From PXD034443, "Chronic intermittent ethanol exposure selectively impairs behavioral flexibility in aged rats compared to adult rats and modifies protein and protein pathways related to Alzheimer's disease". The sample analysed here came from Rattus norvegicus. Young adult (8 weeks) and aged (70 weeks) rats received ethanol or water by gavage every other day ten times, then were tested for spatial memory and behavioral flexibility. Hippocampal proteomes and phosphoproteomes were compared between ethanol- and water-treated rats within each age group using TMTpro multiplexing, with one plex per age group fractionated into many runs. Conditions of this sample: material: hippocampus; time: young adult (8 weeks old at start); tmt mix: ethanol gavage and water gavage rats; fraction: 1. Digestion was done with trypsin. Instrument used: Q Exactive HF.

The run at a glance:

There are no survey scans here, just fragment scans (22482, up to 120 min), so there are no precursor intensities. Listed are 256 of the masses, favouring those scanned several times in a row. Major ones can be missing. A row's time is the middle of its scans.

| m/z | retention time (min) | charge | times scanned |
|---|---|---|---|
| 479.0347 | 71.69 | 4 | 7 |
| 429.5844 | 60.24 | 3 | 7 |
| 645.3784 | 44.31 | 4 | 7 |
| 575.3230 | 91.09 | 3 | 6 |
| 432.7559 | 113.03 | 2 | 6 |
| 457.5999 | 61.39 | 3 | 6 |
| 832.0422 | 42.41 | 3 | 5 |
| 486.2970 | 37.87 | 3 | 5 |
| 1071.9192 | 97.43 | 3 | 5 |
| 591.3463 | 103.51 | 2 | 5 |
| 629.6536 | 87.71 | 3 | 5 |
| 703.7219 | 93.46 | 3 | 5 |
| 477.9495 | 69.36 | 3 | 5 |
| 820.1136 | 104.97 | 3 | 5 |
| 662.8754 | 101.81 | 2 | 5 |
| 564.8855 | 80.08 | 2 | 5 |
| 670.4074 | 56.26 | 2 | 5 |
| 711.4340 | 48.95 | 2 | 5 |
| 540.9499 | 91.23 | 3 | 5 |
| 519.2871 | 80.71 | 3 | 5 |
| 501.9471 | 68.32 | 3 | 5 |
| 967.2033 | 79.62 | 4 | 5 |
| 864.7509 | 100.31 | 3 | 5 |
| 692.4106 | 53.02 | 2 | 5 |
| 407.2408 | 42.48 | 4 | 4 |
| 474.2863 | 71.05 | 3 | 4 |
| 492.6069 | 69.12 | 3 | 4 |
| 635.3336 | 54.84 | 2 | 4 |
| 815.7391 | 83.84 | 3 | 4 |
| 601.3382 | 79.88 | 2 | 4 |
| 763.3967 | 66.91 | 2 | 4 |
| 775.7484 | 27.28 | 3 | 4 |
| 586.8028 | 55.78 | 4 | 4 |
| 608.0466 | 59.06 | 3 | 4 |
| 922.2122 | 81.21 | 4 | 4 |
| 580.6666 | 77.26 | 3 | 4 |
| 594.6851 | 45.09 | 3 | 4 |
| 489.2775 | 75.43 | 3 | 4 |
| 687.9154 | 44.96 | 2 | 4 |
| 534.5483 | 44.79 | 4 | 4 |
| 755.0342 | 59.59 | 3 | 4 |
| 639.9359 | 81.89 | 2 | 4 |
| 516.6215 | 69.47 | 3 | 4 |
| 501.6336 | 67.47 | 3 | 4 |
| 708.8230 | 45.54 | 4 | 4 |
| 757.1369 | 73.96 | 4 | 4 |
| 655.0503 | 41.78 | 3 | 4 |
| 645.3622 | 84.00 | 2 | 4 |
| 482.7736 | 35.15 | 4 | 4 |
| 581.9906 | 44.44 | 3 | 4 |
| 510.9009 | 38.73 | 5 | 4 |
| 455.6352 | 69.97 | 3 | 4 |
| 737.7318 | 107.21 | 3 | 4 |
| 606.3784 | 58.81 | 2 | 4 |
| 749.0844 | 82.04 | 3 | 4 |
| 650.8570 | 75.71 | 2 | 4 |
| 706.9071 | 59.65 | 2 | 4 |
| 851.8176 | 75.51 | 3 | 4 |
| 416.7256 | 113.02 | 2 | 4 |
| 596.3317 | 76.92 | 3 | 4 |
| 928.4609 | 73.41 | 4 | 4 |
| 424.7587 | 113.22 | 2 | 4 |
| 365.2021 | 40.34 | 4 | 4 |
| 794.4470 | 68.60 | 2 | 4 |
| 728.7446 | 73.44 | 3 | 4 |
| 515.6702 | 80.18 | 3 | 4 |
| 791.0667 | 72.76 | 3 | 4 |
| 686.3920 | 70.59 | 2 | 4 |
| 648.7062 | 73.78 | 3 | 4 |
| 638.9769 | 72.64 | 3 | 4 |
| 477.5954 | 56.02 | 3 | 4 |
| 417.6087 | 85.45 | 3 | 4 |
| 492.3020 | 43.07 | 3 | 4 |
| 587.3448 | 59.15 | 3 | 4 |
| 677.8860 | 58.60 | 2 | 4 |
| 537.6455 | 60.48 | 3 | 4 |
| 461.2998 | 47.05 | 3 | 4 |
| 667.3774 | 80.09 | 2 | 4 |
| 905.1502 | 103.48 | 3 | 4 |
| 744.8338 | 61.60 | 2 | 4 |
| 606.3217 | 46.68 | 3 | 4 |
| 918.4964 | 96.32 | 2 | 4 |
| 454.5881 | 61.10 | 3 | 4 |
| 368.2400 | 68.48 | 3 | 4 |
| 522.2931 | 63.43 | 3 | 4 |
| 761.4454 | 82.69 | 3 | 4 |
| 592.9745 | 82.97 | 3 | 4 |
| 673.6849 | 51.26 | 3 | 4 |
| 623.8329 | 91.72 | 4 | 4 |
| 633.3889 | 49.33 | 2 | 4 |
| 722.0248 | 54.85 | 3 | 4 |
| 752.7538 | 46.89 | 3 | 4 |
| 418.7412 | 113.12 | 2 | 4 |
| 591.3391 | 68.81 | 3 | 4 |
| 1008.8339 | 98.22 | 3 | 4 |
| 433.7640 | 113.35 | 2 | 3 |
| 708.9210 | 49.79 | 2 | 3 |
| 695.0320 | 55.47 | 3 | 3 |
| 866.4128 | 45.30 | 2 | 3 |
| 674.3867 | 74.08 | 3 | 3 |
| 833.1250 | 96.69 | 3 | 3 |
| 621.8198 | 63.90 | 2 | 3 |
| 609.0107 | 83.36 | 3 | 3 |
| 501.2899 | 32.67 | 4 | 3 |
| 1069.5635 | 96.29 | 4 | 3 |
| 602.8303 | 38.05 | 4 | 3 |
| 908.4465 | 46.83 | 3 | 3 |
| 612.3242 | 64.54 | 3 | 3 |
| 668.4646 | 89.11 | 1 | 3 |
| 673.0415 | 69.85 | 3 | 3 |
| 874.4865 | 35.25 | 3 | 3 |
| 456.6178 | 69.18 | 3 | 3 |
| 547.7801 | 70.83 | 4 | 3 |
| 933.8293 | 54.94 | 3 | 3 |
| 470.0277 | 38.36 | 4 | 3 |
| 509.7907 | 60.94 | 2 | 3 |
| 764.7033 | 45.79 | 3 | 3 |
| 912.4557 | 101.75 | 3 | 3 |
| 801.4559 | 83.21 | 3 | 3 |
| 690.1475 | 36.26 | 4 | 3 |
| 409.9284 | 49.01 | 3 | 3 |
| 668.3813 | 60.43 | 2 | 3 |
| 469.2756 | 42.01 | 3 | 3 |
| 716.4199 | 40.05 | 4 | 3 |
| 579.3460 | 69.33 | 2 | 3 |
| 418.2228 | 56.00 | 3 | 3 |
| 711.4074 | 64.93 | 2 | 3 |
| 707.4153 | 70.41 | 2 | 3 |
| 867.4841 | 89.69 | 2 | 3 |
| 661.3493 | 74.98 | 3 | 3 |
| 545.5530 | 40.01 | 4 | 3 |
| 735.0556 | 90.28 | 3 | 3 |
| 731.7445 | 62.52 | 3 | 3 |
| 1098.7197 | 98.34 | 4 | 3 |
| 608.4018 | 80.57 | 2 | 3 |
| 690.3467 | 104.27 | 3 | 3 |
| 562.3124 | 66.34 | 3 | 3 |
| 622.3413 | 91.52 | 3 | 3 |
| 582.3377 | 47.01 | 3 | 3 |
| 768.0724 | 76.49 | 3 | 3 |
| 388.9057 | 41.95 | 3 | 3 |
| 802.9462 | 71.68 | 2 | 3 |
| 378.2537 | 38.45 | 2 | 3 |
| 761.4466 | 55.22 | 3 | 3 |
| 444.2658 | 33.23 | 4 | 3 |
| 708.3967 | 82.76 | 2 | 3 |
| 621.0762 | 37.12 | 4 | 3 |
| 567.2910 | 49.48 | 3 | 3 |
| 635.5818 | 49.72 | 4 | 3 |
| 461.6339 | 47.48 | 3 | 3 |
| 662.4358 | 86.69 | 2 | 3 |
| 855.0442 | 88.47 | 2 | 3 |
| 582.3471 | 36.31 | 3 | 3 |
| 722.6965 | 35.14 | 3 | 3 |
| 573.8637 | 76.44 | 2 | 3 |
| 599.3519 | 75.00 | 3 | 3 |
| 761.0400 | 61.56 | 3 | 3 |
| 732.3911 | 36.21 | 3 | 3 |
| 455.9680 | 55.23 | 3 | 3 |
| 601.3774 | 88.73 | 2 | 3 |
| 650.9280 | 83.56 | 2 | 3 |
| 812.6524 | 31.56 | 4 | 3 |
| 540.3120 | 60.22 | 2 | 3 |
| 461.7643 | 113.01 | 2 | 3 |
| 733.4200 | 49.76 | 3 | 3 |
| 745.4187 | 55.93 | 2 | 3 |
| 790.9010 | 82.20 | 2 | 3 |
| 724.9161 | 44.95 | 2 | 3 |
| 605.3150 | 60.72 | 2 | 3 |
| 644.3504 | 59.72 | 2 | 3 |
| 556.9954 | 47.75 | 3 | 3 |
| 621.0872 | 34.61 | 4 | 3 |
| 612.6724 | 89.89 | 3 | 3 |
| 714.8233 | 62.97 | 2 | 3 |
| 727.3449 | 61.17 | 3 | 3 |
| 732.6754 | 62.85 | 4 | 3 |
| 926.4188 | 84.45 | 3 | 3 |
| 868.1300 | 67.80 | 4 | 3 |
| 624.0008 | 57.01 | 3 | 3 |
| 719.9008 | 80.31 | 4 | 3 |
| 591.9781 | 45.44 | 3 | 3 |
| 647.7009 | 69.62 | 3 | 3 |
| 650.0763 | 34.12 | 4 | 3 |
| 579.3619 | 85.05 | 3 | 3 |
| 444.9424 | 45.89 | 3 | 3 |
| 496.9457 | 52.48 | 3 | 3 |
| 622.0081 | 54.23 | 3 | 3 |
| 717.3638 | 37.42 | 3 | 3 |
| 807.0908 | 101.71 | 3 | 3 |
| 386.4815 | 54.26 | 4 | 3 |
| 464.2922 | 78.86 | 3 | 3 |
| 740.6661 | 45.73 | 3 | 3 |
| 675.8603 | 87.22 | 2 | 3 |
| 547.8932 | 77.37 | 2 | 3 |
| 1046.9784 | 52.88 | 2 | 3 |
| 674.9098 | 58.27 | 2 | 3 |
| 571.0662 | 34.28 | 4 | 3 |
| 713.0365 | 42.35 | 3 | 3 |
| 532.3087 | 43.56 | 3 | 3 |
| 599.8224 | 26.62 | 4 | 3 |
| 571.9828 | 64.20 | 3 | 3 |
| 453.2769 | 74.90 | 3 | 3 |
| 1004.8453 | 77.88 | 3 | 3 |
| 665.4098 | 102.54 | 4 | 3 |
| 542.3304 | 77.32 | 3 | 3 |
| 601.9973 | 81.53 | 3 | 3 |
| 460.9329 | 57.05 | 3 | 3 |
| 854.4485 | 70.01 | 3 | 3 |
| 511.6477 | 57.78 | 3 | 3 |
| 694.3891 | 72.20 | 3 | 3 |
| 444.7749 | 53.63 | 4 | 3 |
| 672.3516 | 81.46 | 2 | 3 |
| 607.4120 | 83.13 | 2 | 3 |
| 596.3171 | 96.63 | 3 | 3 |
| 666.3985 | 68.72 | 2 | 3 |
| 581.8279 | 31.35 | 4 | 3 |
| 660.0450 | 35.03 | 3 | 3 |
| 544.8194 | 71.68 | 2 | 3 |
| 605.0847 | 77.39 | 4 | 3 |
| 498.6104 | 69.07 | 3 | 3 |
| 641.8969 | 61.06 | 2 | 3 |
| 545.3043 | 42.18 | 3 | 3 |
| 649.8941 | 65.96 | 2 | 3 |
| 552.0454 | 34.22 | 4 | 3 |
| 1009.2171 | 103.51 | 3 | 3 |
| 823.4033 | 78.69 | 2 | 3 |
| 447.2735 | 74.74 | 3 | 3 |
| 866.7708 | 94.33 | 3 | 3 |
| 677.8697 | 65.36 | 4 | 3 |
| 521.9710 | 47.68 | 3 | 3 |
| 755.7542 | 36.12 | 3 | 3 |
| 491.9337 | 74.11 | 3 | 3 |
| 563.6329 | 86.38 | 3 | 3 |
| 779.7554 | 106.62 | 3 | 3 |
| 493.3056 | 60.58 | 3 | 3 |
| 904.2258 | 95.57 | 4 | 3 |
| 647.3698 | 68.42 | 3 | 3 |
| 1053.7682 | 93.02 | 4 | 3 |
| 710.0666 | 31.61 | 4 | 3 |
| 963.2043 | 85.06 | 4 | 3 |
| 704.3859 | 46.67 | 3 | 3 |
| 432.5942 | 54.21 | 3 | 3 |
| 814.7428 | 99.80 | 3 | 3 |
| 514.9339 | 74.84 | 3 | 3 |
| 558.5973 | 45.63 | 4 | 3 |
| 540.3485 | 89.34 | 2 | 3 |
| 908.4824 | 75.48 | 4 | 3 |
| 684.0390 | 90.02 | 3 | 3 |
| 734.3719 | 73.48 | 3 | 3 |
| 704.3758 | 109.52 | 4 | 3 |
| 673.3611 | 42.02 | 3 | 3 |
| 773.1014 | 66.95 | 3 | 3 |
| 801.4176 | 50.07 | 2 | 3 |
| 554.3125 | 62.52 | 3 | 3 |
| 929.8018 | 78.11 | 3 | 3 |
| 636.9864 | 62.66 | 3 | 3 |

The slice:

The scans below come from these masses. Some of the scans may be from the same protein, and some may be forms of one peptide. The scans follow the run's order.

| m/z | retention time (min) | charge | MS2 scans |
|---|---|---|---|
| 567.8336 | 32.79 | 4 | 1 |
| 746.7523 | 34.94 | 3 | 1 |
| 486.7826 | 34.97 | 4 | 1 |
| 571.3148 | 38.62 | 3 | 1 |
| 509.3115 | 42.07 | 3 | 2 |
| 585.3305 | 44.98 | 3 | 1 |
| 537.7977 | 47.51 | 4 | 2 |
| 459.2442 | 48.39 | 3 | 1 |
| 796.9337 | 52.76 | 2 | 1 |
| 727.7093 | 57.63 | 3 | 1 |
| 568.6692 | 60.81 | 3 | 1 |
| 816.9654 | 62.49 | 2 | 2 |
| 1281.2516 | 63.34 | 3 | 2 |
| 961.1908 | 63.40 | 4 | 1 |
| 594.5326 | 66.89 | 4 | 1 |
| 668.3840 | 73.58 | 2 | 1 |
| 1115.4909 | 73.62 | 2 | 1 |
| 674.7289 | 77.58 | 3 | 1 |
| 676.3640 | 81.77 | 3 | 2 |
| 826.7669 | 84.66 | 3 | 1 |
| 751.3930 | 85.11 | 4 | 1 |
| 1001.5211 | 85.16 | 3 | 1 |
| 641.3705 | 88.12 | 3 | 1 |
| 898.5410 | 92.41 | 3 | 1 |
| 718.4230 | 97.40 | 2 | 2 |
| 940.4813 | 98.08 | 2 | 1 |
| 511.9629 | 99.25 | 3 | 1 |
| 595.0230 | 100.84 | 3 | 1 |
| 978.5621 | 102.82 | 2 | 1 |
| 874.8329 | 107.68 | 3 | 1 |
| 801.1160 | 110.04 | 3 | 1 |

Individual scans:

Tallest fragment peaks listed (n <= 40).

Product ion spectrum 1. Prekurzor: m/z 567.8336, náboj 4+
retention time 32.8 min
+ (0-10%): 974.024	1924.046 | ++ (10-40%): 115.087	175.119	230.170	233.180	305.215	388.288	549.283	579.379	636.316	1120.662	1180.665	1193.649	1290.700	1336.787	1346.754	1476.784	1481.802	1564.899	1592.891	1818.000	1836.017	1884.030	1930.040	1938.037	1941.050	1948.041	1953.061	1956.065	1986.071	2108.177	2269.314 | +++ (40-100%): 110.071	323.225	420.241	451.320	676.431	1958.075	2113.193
Sequence: [+304.2071]-DEK[+304.2071]RPEAASPQK[+304.2071] (0.90)
Interpreted peaks:
451.320 y1
579.379 y2
676.431 y3
420.241 b1
549.283 b2
1592.891 b9
1818.000 b11
1120.662 b4-NH3
1346.754 b6-NH3
1564.899 a9
305.215 cleaved tag

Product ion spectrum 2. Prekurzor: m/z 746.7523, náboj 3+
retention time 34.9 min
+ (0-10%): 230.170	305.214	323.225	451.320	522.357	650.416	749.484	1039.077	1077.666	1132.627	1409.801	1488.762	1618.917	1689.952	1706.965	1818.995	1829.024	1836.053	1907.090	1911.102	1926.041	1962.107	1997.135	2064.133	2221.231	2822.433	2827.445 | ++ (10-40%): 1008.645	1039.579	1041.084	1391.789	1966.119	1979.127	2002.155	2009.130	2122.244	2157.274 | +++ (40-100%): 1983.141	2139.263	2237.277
Sequence: [+304.2071]-RK[+304.2071]DS[+79.9663]AQDVQAK[+304.2071] (0.90)
Interpreted peaks:
451.320 y1
522.357 y2
650.416 y3
749.484 y4
1008.645 b3
1132.627 y8-H3PO4
1077.666 b4-H3PO4
1391.789 b7-H3PO4
1618.917 b9-H3PO4
1689.952 b10-H3PO4
305.214 cleaved tag

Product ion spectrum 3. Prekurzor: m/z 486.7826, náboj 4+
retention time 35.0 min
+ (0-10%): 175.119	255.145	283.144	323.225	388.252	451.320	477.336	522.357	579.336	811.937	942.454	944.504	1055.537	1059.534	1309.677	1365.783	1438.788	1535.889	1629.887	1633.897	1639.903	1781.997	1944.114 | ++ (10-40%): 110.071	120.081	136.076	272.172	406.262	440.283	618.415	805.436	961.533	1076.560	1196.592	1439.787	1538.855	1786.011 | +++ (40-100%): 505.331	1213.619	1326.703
Sequence: [+304.2071]-TVILHDRPEVAHPR (0.99)
Interpreted peaks:
175.119 y1
272.172 y2
579.336 y5
805.436 y7
961.533 y8
1076.560 y9
1213.619 y10
1326.703 y11
1439.787 y12
1538.855 y13
406.262 b1
505.331 b2
618.415 b3
1365.783 b9
1535.889 b11
255.145 y2-NH3
944.504 y8-NH3
1059.534 y9-NH3
1196.592 y10-NH3
1309.677 y11-NH3
477.336 a2
1944.114 precursor
110.071 imm. H

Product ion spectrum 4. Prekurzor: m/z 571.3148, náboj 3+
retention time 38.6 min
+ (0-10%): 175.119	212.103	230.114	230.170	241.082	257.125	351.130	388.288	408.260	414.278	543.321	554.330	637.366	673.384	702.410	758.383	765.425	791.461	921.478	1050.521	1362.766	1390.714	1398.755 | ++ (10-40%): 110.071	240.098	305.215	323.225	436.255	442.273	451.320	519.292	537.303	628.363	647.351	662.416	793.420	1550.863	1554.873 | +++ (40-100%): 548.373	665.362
Sequence: [+304.2071]-MTQQQENPK[+304.2071] (0.99)
Interpreted peaks:
451.320 y1
548.373 y2
662.416 y3
791.461 y4
436.255 b1
537.303 b2
665.362 b3
793.420 b4
921.478 b5
1050.521 b6
519.292 b2-H2O
647.351 b3-H2O
408.260 a1
637.366 a3
765.425 a4
212.103 internal NP
230.114 internal TQ
257.125 internal QQ
305.215 cleaved tag

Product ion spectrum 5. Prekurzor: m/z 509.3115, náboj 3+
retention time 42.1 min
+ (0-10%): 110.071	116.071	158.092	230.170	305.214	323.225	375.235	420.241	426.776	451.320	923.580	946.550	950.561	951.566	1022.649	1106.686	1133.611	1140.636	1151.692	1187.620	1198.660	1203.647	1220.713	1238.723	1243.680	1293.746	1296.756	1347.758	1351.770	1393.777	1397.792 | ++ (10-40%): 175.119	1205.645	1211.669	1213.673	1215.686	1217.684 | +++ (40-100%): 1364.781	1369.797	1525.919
Sequence: [+304.2071]-DK[+304.2071]AVESLR (0.90)
Interpreted peaks:
175.119 y1
375.235 y3
1106.686 y7
420.241 b1
426.776 b2^2+
923.580 b3
1022.649 b4
1151.692 b5
1238.723 b6
158.092 y1-NH3
1220.713 b6-H2O
1525.919 precursor
305.214 cleaved tag

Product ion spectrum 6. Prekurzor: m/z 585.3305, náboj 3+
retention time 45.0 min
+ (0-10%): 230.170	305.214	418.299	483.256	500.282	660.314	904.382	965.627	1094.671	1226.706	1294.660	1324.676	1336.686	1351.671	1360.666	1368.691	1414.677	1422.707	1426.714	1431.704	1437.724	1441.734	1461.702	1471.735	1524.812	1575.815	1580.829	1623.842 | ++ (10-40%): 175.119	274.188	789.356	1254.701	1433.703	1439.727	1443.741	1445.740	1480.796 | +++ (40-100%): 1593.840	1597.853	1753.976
Sequence: [+304.2071]-LK[+304.2071]DEC[+57.0215]PEVR (0.99)
Interpreted peaks:
175.119 y1
274.188 y2
500.282 y4
660.314 y5
789.356 y6
904.382 y7
1336.686 y8
418.299 b1
965.627 b3
1094.671 b4
1254.701 b5
1480.796 b7
483.256 y4-NH3
1226.706 a5
1753.976 precursor
305.214 cleaved tag

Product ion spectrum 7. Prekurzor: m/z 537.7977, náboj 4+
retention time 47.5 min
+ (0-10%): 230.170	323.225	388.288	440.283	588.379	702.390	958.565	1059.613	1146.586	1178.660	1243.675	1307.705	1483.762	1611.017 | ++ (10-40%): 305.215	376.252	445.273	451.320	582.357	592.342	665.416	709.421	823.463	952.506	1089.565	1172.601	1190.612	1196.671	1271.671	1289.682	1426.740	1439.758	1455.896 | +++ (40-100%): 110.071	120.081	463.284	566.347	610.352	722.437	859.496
Sequence: [+304.2071]-ASFVNEHTVHGVDK[+304.2071] (0.99)
Interpreted peaks:
451.320 y1
566.347 y2
665.416 y3
722.437 y4
859.496 y5
958.565 y6
1059.613 y7
1196.671 y8
1439.758 y10
376.252 b1
463.284 b2
610.352 b3
709.421 b4
823.463 b5
952.506 b6
1089.565 b7
1190.612 b8
1289.682 b9
1426.740 b10
1483.762 b11
1178.660 y8-H2O
1307.705 y9-H2O
445.273 b2-H2O
592.342 b3-H2O
1172.601 b8-H2O
1271.671 b9-H2O
582.357 a3
110.071 imm. H
120.081 imm. F
305.215 cleaved tag

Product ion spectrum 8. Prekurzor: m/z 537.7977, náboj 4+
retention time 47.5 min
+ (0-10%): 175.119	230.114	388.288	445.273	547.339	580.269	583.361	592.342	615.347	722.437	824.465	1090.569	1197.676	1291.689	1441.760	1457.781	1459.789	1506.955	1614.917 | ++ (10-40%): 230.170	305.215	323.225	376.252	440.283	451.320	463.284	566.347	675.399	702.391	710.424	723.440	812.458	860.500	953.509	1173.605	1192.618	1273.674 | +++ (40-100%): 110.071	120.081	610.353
The same precursor as scan 7 and at about the same time. Shared peaks include that scan's b1, b2, b3, y1, y2 and y4.
Sequence: [+304.2071]-ASFVNEHTVHGVDK[+304.2071] (0.90)
Interpreted peaks:
451.320 y1
566.347 y2
722.437 y4
376.252 b1
463.284 b2
610.353 b3
445.273 b2-H2O
592.342 b3-H2O
110.071 imm. H
120.081 imm. F
305.215 cleaved tag

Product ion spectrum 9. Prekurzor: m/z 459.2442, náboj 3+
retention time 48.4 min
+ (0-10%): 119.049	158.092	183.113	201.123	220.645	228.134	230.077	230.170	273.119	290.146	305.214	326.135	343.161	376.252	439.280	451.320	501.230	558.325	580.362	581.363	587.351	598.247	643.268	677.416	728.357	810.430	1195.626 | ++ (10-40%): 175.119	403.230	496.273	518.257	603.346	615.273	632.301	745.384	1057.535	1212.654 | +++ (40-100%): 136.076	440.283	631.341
Sequence: [+304.2071]-YYLNDLDR (0.99)
Interpreted peaks:
175.119 y1
290.146 y2
403.230 y3
518.257 y4
632.301 y5
745.384 y6
631.341 b2
158.092 y1-NH3
273.119 y2-NH3
501.230 y4-NH3
615.273 y5-NH3
728.357 y6-NH3
440.283 a1
603.346 a2
228.134 internal LN
230.077 internal ND
343.161 internal LND
136.076 imm. Y
305.214 cleaved tag

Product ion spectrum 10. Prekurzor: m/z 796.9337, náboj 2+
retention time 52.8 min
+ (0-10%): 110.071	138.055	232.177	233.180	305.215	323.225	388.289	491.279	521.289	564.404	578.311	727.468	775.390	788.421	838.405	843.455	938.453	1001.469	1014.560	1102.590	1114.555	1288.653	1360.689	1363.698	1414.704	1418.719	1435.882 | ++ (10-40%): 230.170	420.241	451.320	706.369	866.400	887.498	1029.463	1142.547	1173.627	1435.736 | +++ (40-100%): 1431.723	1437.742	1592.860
Sequence: [+304.2071]-DASQC[+57.0215]YIK[+304.2071] (0.99)
Interpreted peaks:
451.320 y1
564.404 y2
727.468 y3
887.498 y4
1102.590 y6
1173.627 y7
420.241 b1
491.279 b2
578.311 b3
706.369 b4
866.400 b5
1029.463 b6
1142.547 b7
838.405 a5
1001.469 a6
1114.555 a7
788.421 precursor-NH3^2+
1592.860 precursor
305.215 cleaved tag

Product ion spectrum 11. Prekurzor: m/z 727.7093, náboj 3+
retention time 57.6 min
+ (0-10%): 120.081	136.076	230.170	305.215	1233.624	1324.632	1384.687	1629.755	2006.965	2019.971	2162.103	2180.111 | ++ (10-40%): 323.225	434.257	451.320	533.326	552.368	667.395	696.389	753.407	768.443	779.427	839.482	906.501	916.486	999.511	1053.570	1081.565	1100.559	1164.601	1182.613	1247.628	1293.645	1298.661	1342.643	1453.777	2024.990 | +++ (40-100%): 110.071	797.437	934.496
Sequence: [+304.2071]-EVYTHFTC[+57.0215]ATDTK[+304.2071] (0.99)
Interpreted peaks:
451.320 y1
552.368 y2
667.395 y3
768.443 y4
839.482 y5
999.511 y6
1100.559 y7
1247.628 y8
1384.687 y9
434.257 b1
533.326 b2
696.389 b3
797.437 b4
934.496 b5
1081.565 b6
1182.613 b7
1342.643 b8
1629.755 b11
779.427 b4-H2O
916.486 b5-H2O
1164.601 b7-H2O
1324.632 b8-H2O
906.501 a5
1053.570 a6
110.071 imm. H
120.081 imm. F
136.076 imm. Y
305.215 cleaved tag

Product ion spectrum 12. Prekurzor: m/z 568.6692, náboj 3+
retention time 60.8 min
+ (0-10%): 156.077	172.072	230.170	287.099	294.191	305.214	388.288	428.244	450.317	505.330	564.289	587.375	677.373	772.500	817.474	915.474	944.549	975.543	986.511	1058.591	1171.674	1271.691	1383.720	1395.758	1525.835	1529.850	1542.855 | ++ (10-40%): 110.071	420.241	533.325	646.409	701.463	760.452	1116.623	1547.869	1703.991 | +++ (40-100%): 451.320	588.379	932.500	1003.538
Sequence: [+304.2071]-DIINGDAIHK[+304.2071] (0.99)
Interpreted peaks:
451.320 y1
588.379 y2
701.463 y3
772.500 y4
944.549 y6
1058.591 y7
1171.674 y8
420.241 b1
533.325 b2
646.409 b3
760.452 b4
817.474 b5
932.500 b6
1003.538 b7
1116.623 b8
915.474 b6-NH3
986.511 b7-NH3
505.330 a2
975.543 a7
1703.991 precursor
172.072 internal NG
287.099 internal NGD
110.071 imm. H
305.214 cleaved tag

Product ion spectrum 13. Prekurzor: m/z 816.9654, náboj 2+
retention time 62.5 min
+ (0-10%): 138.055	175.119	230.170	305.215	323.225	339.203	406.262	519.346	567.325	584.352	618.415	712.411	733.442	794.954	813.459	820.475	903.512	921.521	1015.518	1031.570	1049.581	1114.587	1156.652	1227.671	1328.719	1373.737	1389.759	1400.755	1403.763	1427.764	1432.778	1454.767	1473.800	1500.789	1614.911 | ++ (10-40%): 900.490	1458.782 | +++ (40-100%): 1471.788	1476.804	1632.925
Sequence: [+304.2071]-TLVDSTQPLQAR (0.99)
Interpreted peaks:
175.119 y1
584.352 y5
712.411 y6
813.459 y7
900.490 y8
1015.518 y9
1114.587 y10
1227.671 y11
406.262 b1
519.346 b2
618.415 b3
733.442 b4
820.475 b5
921.521 b6
1049.581 b7
567.325 y5-NH3
903.512 b6-H2O
1031.570 b7-H2O
1632.925 precursor
339.203 internal QPL
305.215 cleaved tag

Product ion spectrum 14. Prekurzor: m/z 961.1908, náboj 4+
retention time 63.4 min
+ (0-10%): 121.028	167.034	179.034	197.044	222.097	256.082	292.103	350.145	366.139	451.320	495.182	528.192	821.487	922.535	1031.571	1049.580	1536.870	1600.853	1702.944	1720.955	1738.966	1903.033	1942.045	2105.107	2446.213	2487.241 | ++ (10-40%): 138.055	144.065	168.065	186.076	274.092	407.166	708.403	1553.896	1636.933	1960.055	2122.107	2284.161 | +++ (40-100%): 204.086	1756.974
Sequence: [+304.2071]-GGNVTLPC[+57.0215]K[+304.2071] plus an N-glycan near 2288 Da; its composition is open (0.90)
Interpreted peaks:
451.320 y1
708.403 y3
821.487 y4
922.535 y5
138.055 oxonium HexNAc fragment
144.065 oxonium HexNAc fragment
168.065 oxonium HexNAc-2H2O
186.076 oxonium HexNAc-H2O
204.086 oxonium HexNAc
274.092 oxonium NeuAc-H2O
292.103 oxonium NeuAc
366.139 oxonium HexHexNAc
528.192 oxonium Hex2HexNAc
1553.896 Y0
1756.974 Y1
1903.033 Y1+Fuc
1960.055 Y2
2122.107 Y3
2284.161 Y4
2446.213 Y5

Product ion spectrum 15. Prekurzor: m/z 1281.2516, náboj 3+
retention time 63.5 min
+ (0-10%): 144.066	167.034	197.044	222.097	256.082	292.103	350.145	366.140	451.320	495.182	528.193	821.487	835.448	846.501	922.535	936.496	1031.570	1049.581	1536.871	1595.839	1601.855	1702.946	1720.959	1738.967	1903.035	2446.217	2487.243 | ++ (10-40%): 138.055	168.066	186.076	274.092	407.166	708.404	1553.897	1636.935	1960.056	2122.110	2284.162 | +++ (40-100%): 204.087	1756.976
Sequence: [+304.2071]-GGNVTLPC[+57.0215]K[+304.2071] plus an N-glycan near 2288 Da; its composition is open (0.90)
Interpreted peaks:
451.320 y1
708.404 y3
821.487 y4
922.535 y5
846.501 b6
138.055 oxonium HexNAc fragment
144.066 oxonium HexNAc fragment
168.066 oxonium HexNAc-2H2O
186.076 oxonium HexNAc-H2O
204.087 oxonium HexNAc
274.092 oxonium NeuAc-H2O
292.103 oxonium NeuAc
366.140 oxonium HexHexNAc
528.193 oxonium Hex2HexNAc
1553.897 Y0
1756.976 Y1
1903.035 Y1+Fuc
1960.056 Y2
2122.110 Y3
2284.162 Y4
2446.217 Y5

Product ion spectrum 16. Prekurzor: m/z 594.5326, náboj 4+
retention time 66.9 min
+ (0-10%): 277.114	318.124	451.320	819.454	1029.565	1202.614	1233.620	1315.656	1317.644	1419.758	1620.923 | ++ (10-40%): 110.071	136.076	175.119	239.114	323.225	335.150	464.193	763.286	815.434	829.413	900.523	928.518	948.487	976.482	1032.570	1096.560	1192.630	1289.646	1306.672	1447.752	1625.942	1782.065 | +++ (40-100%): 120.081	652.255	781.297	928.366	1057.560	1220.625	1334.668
Sequence: [+304.2071]-THNSALEYNIFEGMEC[+57.0215]R (0.99)
Interpreted peaks:
175.119 y1
335.150 y2
464.193 y3
652.255 y5
781.297 y6
928.366 y7
815.434 b5
928.518 b6
1057.560 b7
1220.625 b8
1334.668 b9
1447.752 b10
318.124 y2-NH3
763.286 y6-H2O
1202.614 b8-H2O
1317.644 b9-NH3
900.523 a6
1029.565 a7
1192.630 a8
1306.672 a9
1419.758 a10
110.071 imm. H
120.081 imm. F
136.076 imm. Y

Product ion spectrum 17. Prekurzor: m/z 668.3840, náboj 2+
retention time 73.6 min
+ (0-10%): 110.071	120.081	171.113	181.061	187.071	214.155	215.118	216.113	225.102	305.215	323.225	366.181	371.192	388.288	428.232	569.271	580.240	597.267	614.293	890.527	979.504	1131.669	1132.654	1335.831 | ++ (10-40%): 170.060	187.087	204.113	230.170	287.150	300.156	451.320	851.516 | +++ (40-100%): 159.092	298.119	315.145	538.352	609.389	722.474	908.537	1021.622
Sequence: WQIGEIASK[+304.2071] (0.99)
Interpreted peaks:
451.320 y1
538.352 y2
609.389 y3
722.474 y4
851.516 y5
908.537 y6
1021.622 y7
315.145 b2
428.232 b3
614.293 b5
890.527 y6-H2O
1131.669 y8-H2O
1132.654 y8-NH3
298.119 b2-NH3
597.267 b5-NH3
287.150 a2
171.113 internal IG
187.071 internal GE
300.156 internal IGE
371.192 internal GEIA
159.092 imm. W
305.215 cleaved tag

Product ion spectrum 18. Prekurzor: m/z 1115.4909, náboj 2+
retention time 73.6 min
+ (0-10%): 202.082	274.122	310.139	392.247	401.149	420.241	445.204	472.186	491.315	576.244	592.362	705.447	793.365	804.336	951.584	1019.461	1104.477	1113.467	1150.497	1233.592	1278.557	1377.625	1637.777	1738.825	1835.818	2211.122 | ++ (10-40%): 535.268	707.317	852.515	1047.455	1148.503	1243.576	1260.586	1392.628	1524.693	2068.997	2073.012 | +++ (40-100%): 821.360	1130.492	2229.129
Sequence: [+304.2071]-DDGDNPETIMSSGNVNSSS (0.90)
Interpreted peaks:
420.241 b1
535.268 b2
707.317 b4
821.360 b5
1047.455 b7
1148.503 b8
1392.628 b10
804.336 b5-NH3
1130.492 b8-H2O
1243.576 b9-H2O
392.247 a1
793.365 a5
1019.461 a7
202.082 internal NS

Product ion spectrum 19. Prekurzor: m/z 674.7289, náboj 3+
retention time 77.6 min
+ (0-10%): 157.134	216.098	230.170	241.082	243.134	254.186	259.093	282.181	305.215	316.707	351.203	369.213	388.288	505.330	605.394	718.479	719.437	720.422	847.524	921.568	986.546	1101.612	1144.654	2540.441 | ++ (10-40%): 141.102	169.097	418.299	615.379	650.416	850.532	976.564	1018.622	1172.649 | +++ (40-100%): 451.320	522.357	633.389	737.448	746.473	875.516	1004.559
Sequence: [+304.2071]-LSQIEEPAISQAK[+304.2071] (0.99)
Interpreted peaks:
451.320 y1
522.357 y2
650.416 y3
737.448 y4
850.532 y5
921.568 y6
1018.622 y7
418.299 b1
505.330 b2
633.389 b3
746.473 b4
875.516 b5
1004.559 b6
1101.612 b7
1172.649 b8
719.437 y4-H2O
720.422 y4-NH3
615.379 b3-H2O
986.546 b6-H2O
605.394 a3
718.479 a4
847.524 a5
976.564 a6
1144.654 a8
141.102 internal PA-CO
169.097 internal PA
216.098 internal SQ
241.082 internal EE-H2O
243.134 internal IE
259.093 internal EE
282.181 internal PAI
369.213 internal PAIS
305.215 cleaved tag

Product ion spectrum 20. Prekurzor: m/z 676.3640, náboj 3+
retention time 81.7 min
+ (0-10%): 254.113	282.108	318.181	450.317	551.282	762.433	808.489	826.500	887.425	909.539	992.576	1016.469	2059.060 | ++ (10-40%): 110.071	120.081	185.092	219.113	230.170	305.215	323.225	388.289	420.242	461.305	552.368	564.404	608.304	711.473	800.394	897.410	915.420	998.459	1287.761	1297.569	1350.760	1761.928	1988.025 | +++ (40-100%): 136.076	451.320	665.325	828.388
Sequence: unidentified

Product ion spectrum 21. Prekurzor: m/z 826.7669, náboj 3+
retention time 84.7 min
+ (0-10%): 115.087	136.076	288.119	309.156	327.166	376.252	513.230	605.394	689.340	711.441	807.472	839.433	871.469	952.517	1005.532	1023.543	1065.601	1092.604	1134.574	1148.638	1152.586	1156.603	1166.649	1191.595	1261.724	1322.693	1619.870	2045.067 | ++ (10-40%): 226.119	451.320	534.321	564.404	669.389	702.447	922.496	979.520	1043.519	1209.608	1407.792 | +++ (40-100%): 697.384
Sequence: [+304.2071]-ATGYPQTEGLLGDC[+57.0215]M[+15.9949]LK[+304.2071] (0.99)
Interpreted peaks:
451.320 y1
564.404 y2
711.441 y3
871.469 y4
1043.519 y6
1156.603 y7
376.252 b1
534.321 b3
697.384 b4
922.496 b6
1023.543 b7
1152.586 b8
1209.608 b9
1322.693 b10
807.472 y4-CH4SO
979.520 y6-CH4SO
1092.604 y7-CH4SO
1005.532 b7-H2O
1134.574 b8-H2O
1191.595 b9-H2O
669.389 a4
226.119 internal PQ
288.119 internal TEG
309.156 internal PQT-H2O
327.166 internal PQT
513.230 internal PQTEG
136.076 imm. Y

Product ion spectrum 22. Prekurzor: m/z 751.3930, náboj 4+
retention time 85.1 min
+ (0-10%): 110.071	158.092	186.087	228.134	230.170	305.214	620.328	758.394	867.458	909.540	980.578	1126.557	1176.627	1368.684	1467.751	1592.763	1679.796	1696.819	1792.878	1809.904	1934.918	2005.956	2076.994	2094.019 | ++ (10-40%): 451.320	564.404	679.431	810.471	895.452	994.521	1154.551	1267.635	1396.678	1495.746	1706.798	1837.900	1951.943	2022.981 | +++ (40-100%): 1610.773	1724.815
Sequence: [+304.2071]-AGGMHHVC[+57.0215]IEVDNINAAVMDLK[+304.2071] (0.99)
Interpreted peaks:
451.320 y1
564.404 y2
679.431 y3
810.471 y4
909.540 y5
980.578 y6
758.394 b5
895.452 b6
994.521 b7
1154.551 b8
1267.635 b9
1396.678 b10
1495.746 b11
1610.773 b12
1724.815 b13
1837.900 b14
1951.943 b15
2022.981 b16
2094.019 b17
1592.763 b12-H2O
1706.798 b13-H2O
1934.918 b15-NH3
2005.956 b16-NH3
2076.994 b17-NH3
867.458 a6
1126.557 a8
1368.684 a10
1467.751 a11
1696.819 a13
1809.904 a14
158.092 internal NA-CO
186.087 internal NA
228.134 internal NI
110.071 imm. H
305.214 cleaved tag

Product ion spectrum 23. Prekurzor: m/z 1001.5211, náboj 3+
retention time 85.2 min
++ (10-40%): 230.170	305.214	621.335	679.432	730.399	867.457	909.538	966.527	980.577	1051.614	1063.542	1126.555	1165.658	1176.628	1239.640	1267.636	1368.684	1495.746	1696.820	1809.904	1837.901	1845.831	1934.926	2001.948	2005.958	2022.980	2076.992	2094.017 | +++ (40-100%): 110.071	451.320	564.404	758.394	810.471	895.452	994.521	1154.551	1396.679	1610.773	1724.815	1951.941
The same neutral mass as scan 22, at another charge and at about the same time. The peaks in common include that scan's b16, b17, y1, y2, y3, y4, y5 and y6.
Sequence: [+304.2071]-AGGMHHVC[+57.0215]IEVDNINAAVMDLK[+304.2071] (0.99)
Interpreted peaks:
451.320 y1
564.404 y2
679.432 y3
810.471 y4
909.538 y5
980.577 y6
1051.614 y7
1165.658 y8
621.335 b4
758.394 b5
895.452 b6
994.521 b7
1154.551 b8
1267.636 b9
1396.679 b10
1495.746 b11
1610.773 b12
1724.815 b13
1837.901 b14
1951.941 b15
2022.980 b16
2094.017 b17
1934.926 b15-NH3
2005.958 b16-NH3
2076.992 b17-NH3
730.399 a5
867.457 a6
966.527 a7
1126.555 a8
1239.640 a9
1368.684 a10
1696.820 a13
1809.904 a14
110.071 imm. H
305.214 cleaved tag

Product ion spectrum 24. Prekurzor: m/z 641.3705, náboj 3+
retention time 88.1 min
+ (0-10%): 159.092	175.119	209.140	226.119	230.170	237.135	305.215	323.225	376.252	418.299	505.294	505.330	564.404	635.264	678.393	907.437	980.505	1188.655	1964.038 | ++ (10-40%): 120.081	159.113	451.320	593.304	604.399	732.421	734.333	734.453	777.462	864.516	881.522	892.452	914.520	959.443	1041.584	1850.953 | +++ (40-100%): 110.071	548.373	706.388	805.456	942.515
Sequence: [+304.2071]-AGC[+57.0215]LVHVFWPK[+304.2071] (0.99)
Interpreted peaks:
451.320 y1
548.373 y2
734.453 y3
881.522 y4
376.252 b1
593.304 b3
706.388 b4
805.456 b5
942.515 b6
1041.584 b7
1188.655 b8
678.393 a4
777.462 a5
914.520 a6
209.140 internal VH-CO
237.135 internal VH
110.071 imm. H
120.081 imm. F
159.092 imm. W
305.215 cleaved tag

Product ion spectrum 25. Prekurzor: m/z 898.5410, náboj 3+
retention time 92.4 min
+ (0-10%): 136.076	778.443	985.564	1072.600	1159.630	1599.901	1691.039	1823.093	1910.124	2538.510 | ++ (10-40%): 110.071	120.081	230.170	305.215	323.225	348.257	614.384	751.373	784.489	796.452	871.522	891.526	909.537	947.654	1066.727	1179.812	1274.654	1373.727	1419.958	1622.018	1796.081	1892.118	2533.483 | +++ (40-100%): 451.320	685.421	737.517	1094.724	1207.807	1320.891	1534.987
Sequence: [+304.2071]-K[+304.2071]PLFIIVDSSNSVAYK[+304.2071] (0.99)
Interpreted peaks:
451.320 y1
614.384 y2
685.421 y3
784.489 y4
871.522 y5
985.564 y6
1072.600 y7
1159.630 y8
1274.654 y9
1373.727 y10
1599.901 y12
737.517 b1
947.654 b3
1094.724 b4
1207.807 b5
1320.891 b6
1419.958 b7
1534.987 b8
1622.018 b9
1823.093 b11
1910.124 b12
1691.039 b10-H2O
1892.118 b12-H2O
1066.727 a4
1179.812 a5
120.081 imm. F
136.076 imm. Y
305.215 cleaved tag

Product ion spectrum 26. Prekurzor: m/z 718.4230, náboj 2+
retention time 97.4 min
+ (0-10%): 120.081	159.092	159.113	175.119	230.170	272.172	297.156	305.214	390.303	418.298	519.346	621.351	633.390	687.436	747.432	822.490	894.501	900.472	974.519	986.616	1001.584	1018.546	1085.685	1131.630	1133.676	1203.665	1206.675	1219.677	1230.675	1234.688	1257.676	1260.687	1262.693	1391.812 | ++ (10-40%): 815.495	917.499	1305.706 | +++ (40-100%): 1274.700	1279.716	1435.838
Sequence: [+304.2071]-LTPAQWFLR (0.99)
Interpreted peaks:
175.119 y1
621.351 y4
917.499 y7
1018.546 y8
418.298 b1
519.346 b2
687.436 b4
815.495 b5
900.472 y7-NH3
390.303 a1
1435.838 precursor
297.156 internal PAQ
120.081 imm. F
159.092 imm. W
305.214 cleaved tag

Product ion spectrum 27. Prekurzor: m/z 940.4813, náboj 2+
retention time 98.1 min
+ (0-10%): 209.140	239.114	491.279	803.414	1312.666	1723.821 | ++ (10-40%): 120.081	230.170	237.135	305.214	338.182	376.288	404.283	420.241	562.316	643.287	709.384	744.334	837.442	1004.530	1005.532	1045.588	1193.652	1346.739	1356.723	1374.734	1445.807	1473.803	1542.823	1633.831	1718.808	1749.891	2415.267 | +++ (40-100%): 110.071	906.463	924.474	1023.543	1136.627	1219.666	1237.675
Sequence: [+304.2071]-DAAFQSVLTHVC[+57.0215]LD (0.99)
Interpreted peaks:
643.287 y5
744.334 y6
420.241 b1
491.279 b2
562.316 b3
709.384 b4
837.442 b5
924.474 b6
1023.543 b7
1136.627 b8
1237.675 b9
1374.734 b10
1473.803 b11
1633.831 b12
906.463 b6-H2O
1005.532 b7-H2O
1219.666 b9-H2O
1356.723 b10-H2O
1346.739 a10
1445.807 a11
209.140 internal HV-CO
237.135 internal HV
239.114 internal TH
338.182 internal THV
110.071 imm. H
120.081 imm. F
305.214 cleaved tag

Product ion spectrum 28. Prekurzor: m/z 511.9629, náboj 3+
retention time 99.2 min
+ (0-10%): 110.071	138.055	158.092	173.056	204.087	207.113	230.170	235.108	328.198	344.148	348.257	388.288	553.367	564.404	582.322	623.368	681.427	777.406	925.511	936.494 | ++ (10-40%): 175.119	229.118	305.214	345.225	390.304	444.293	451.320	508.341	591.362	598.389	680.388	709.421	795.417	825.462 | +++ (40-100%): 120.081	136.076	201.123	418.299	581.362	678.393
Sequence: [+304.2071]-LYQFSFVGLR (0.99)
Interpreted peaks:
175.119 y1
345.225 y3
444.293 y4
591.362 y5
678.393 y6
825.462 y7
418.299 b1
581.362 b2
709.421 b3
158.092 y1-NH3
328.198 y3-NH3
936.494 y8-NH3
925.511 b5-H2O
390.304 a1
553.367 a2
681.427 a3
207.113 internal FS-CO
235.108 internal FS
120.081 imm. F
136.076 imm. Y
305.214 cleaved tag

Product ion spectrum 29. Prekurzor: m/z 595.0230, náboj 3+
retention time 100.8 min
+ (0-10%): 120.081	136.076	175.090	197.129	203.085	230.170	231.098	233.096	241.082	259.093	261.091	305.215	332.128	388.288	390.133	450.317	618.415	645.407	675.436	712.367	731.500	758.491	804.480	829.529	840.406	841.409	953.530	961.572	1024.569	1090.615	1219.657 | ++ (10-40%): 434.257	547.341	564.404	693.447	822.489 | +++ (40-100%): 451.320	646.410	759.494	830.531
Sequence: [+304.2071]-ELVIAMEELK[+304.2071] (0.99)
Interpreted peaks:
451.320 y1
564.404 y2
693.447 y3
822.489 y4
953.530 y5
1024.569 y6
434.257 b1
547.341 b2
646.410 b3
759.494 b4
830.531 b5
961.572 b6
1090.615 b7
1219.657 b8
675.436 y3-H2O
804.480 y4-H2O
618.415 a3
731.500 a4
175.090 internal AM-CO
203.085 internal AM
231.098 internal EE-CO
233.096 internal ME-CO
241.082 internal EE-H2O
259.093 internal EE
261.091 internal ME
332.128 internal AME
390.133 internal MEE
305.215 cleaved tag

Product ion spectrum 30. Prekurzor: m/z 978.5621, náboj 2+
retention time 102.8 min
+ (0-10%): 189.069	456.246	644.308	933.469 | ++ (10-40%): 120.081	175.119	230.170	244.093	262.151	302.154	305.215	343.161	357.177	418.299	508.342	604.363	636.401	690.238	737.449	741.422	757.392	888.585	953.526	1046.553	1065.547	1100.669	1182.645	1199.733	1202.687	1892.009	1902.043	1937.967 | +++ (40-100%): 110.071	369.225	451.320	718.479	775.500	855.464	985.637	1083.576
Sequence: MGLVDQLVDPLGPGIK[+304.2071] (0.99)
Interpreted peaks:
451.320 y1
718.479 y4
775.500 y5
888.585 y6
985.637 y7
1100.669 y8
1199.733 y9
189.069 b2
302.154 b3
644.308 b6
757.392 b7
244.093 internal DQ
343.161 internal VDQ
357.177 internal DQL
456.246 internal LVDQ
305.215 cleaved tag

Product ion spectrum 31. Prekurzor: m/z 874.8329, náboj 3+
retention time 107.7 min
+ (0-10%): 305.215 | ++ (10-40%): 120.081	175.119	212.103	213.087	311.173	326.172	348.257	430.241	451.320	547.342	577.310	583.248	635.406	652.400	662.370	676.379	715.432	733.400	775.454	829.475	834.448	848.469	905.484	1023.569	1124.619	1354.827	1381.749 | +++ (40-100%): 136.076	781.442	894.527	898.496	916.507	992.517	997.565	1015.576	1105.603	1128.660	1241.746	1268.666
Sequence: [+304.2071]-ELPANSVLLIYLSATGVFPTGR (0.99)
Interpreted peaks:
175.119 y1
430.241 y4
577.310 y5
676.379 y6
733.400 y7
834.448 y8
905.484 y9
992.517 y10
1105.603 y11
1268.666 y12
1381.749 y13
547.342 b2
715.432 b4
829.475 b5
916.507 b6
1015.576 b7
1128.660 b8
1241.746 b9
1354.827 b10
898.496 b6-H2O
997.565 b7-H2O
120.081 imm. F
136.076 imm. Y
305.215 cleaved tag

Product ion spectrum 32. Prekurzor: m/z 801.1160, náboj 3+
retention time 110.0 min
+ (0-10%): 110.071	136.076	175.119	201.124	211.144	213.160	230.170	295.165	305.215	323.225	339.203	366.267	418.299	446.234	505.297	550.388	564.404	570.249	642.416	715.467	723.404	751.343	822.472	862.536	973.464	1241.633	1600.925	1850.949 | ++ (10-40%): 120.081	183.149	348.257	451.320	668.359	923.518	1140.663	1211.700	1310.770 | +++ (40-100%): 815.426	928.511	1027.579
Sequence: [+304.2071]-AEYFLVLAVLNSGTNPIIY (0.99)
Interpreted peaks:
295.165 y2
505.297 b2
668.359 b3
815.426 b4
928.511 b5
1027.579 b6
1140.663 b7
1211.700 b8
1310.770 b9
348.257 a1
183.149 internal PI-CO
211.144 internal PI
213.160 internal LV
120.081 imm. F
136.076 imm. Y
305.215 cleaved tag

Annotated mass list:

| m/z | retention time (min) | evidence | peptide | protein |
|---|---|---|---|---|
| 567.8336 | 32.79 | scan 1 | [+304.2071]-DEK[+304.2071]RPEAASPQK[+304.2071] | Akap5 |
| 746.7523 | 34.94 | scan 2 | [+304.2071]-RK[+304.2071]DS[+79.9663]AQDVQAK[+304.2071] | Flii |
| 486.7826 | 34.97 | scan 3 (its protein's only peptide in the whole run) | [+304.2071]-TVILHDRPEVAHPR | Sltm (rests on one peptide) |
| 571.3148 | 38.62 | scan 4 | [+304.2071]-MTQQQENPK[+304.2071] | Flii |
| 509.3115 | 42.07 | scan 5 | [+304.2071]-DK[+304.2071]AVESLR | Ppp2r1a |
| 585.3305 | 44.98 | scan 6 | [+304.2071]-LK[+304.2071]DEC[+57.0215]PEVR | Ppp2r1a |
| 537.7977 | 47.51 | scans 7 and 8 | [+304.2071]-ASFVNEHTVHGVDK[+304.2071] | Txnrd2 |
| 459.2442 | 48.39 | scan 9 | [+304.2071]-YYLNDLDR | Gnai3 (or a close relative) |
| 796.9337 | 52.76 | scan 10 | [+304.2071]-DASQC[+57.0215]YIK[+304.2071] | Txnrd2 |
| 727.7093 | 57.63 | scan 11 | [+304.2071]-EVYTHFTC[+57.0215]ATDTK[+304.2071] | Gnai3 |
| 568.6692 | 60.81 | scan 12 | [+304.2071]-DIINGDAIHK[+304.2071] | Scai |
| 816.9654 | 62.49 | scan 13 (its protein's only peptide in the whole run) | [+304.2071]-TLVDSTQPLQAR | Dohh (rests on one peptide) |
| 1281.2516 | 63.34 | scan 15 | [+304.2071]-GGNVTLPC[+57.0215]K[+304.2071] plus an N-glycan near 2288 Da; its composition is open | Hapln1 |
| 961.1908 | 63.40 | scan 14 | [+304.2071]-GGNVTLPC[+57.0215]K[+304.2071] with an N-glycan of about 2288 Da, composition not settled | Hapln1 |
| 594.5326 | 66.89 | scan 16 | [+304.2071]-THNSALEYNIFEGMEC[+57.0215]R | Dpysl2 |
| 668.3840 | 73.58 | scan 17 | WQIGEIASK[+304.2071] | Scai |
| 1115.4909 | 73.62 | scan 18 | [+304.2071]-DDGDNPETIMSSGNVNSSS | S1pr1 |
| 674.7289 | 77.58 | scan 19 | [+304.2071]-LSQIEEPAISQAK[+304.2071] | Akap5 |
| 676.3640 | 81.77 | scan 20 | not assigned | - |
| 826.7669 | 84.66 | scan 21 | [+304.2071]-ATGYPQTEGLLGDC[+57.0215]M[+15.9949]LK[+304.2071] | Sh3gl3 |
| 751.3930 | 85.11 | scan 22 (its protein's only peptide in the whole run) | [+304.2071]-AGGMHHVC[+57.0215]IEVDNINAAVMDLK[+304.2071] | Mcee (rests on one peptide) |
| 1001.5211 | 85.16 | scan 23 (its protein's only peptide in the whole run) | [+304.2071]-AGGMHHVC[+57.0215]IEVDNINAAVMDLK[+304.2071] | Mcee (rests on one peptide) |
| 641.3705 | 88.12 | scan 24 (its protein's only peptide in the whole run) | [+304.2071]-AGC[+57.0215]LVHVFWPK[+304.2071] | Mfn1 (rests on one peptide) |
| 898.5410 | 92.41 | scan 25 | [+304.2071]-K[+304.2071]PLFIIVDSSNSVAYK[+304.2071] | Scai |
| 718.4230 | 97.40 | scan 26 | [+304.2071]-LTPAQWFLR | S1pr1 |
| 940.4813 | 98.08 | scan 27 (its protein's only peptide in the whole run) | [+304.2071]-DAAFQSVLTHVC[+57.0215]LD | Atad1 (rests on one peptide) |
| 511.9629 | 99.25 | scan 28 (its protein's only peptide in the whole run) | [+304.2071]-LYQFSFVGLR | Gabrg2 (rests on one peptide) |
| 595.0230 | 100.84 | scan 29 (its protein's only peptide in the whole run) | [+304.2071]-ELVIAMEELK[+304.2071] | Exoc6b (rests on one peptide) |
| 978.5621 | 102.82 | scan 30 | MGLVDQLVDPLGPGIK[+304.2071] | Hadha |
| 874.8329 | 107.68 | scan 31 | [+304.2071]-ELPANSVLLIYLSATGVFPTGR | Scai |
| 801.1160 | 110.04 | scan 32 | [+304.2071]-AEYFLVLAVLNSGTNPIIY | S1pr1 |

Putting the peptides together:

- Scans 1 and 19: 2 peptides of A-kinase anchor protein 5 (Akap5, P24587). These scans cover residues 14-25 and 374-386 of its 714 residues.
- Scans 2 and 4: 2 peptides of Protein flightless-1 homolog (Flii, Q5RKI5). These scans cover residues 433-443 and 1023-1031 of its 1270 residues.
- Scans 5 and 6: 2 peptides of Protein phosphatase 2 scaffold subunit A alpha (Ppp2r1a, A0ABK0M661). These scans cover residues 106-113 and 373-381 of its 593 residues.
- Scans 7, 8 and 10: 2 peptides of Thioredoxin reductase 2, mitochondrial (Txnrd2, Q9Z0J5). These scans cover residues 161-174 and 444-451 of its 526 residues.
- Scans 9 and 11: 2 peptides of Guanine nucleotide-binding protein G(i) subunit alpha-3 (Gnai3, P08753). These scans cover residues 154-161 and 318-330 of its 354 residues. 1 of the peptides could also come from a close relative.
- Scans 12, 17, 25 and 31: 4 peptides of Protein SCAI (Scai, A0A8I6GB80). These scans cover residues 122-130, 357-378, 397-406 and 428-443 of its 607 residues.
- Scans 18, 26 and 32: 3 peptides of Sphingosine 1-phosphate receptor 1 (S1pr1, P48303). These scans cover residues 113-121, 294-312 and 365-383 of its 383 residues.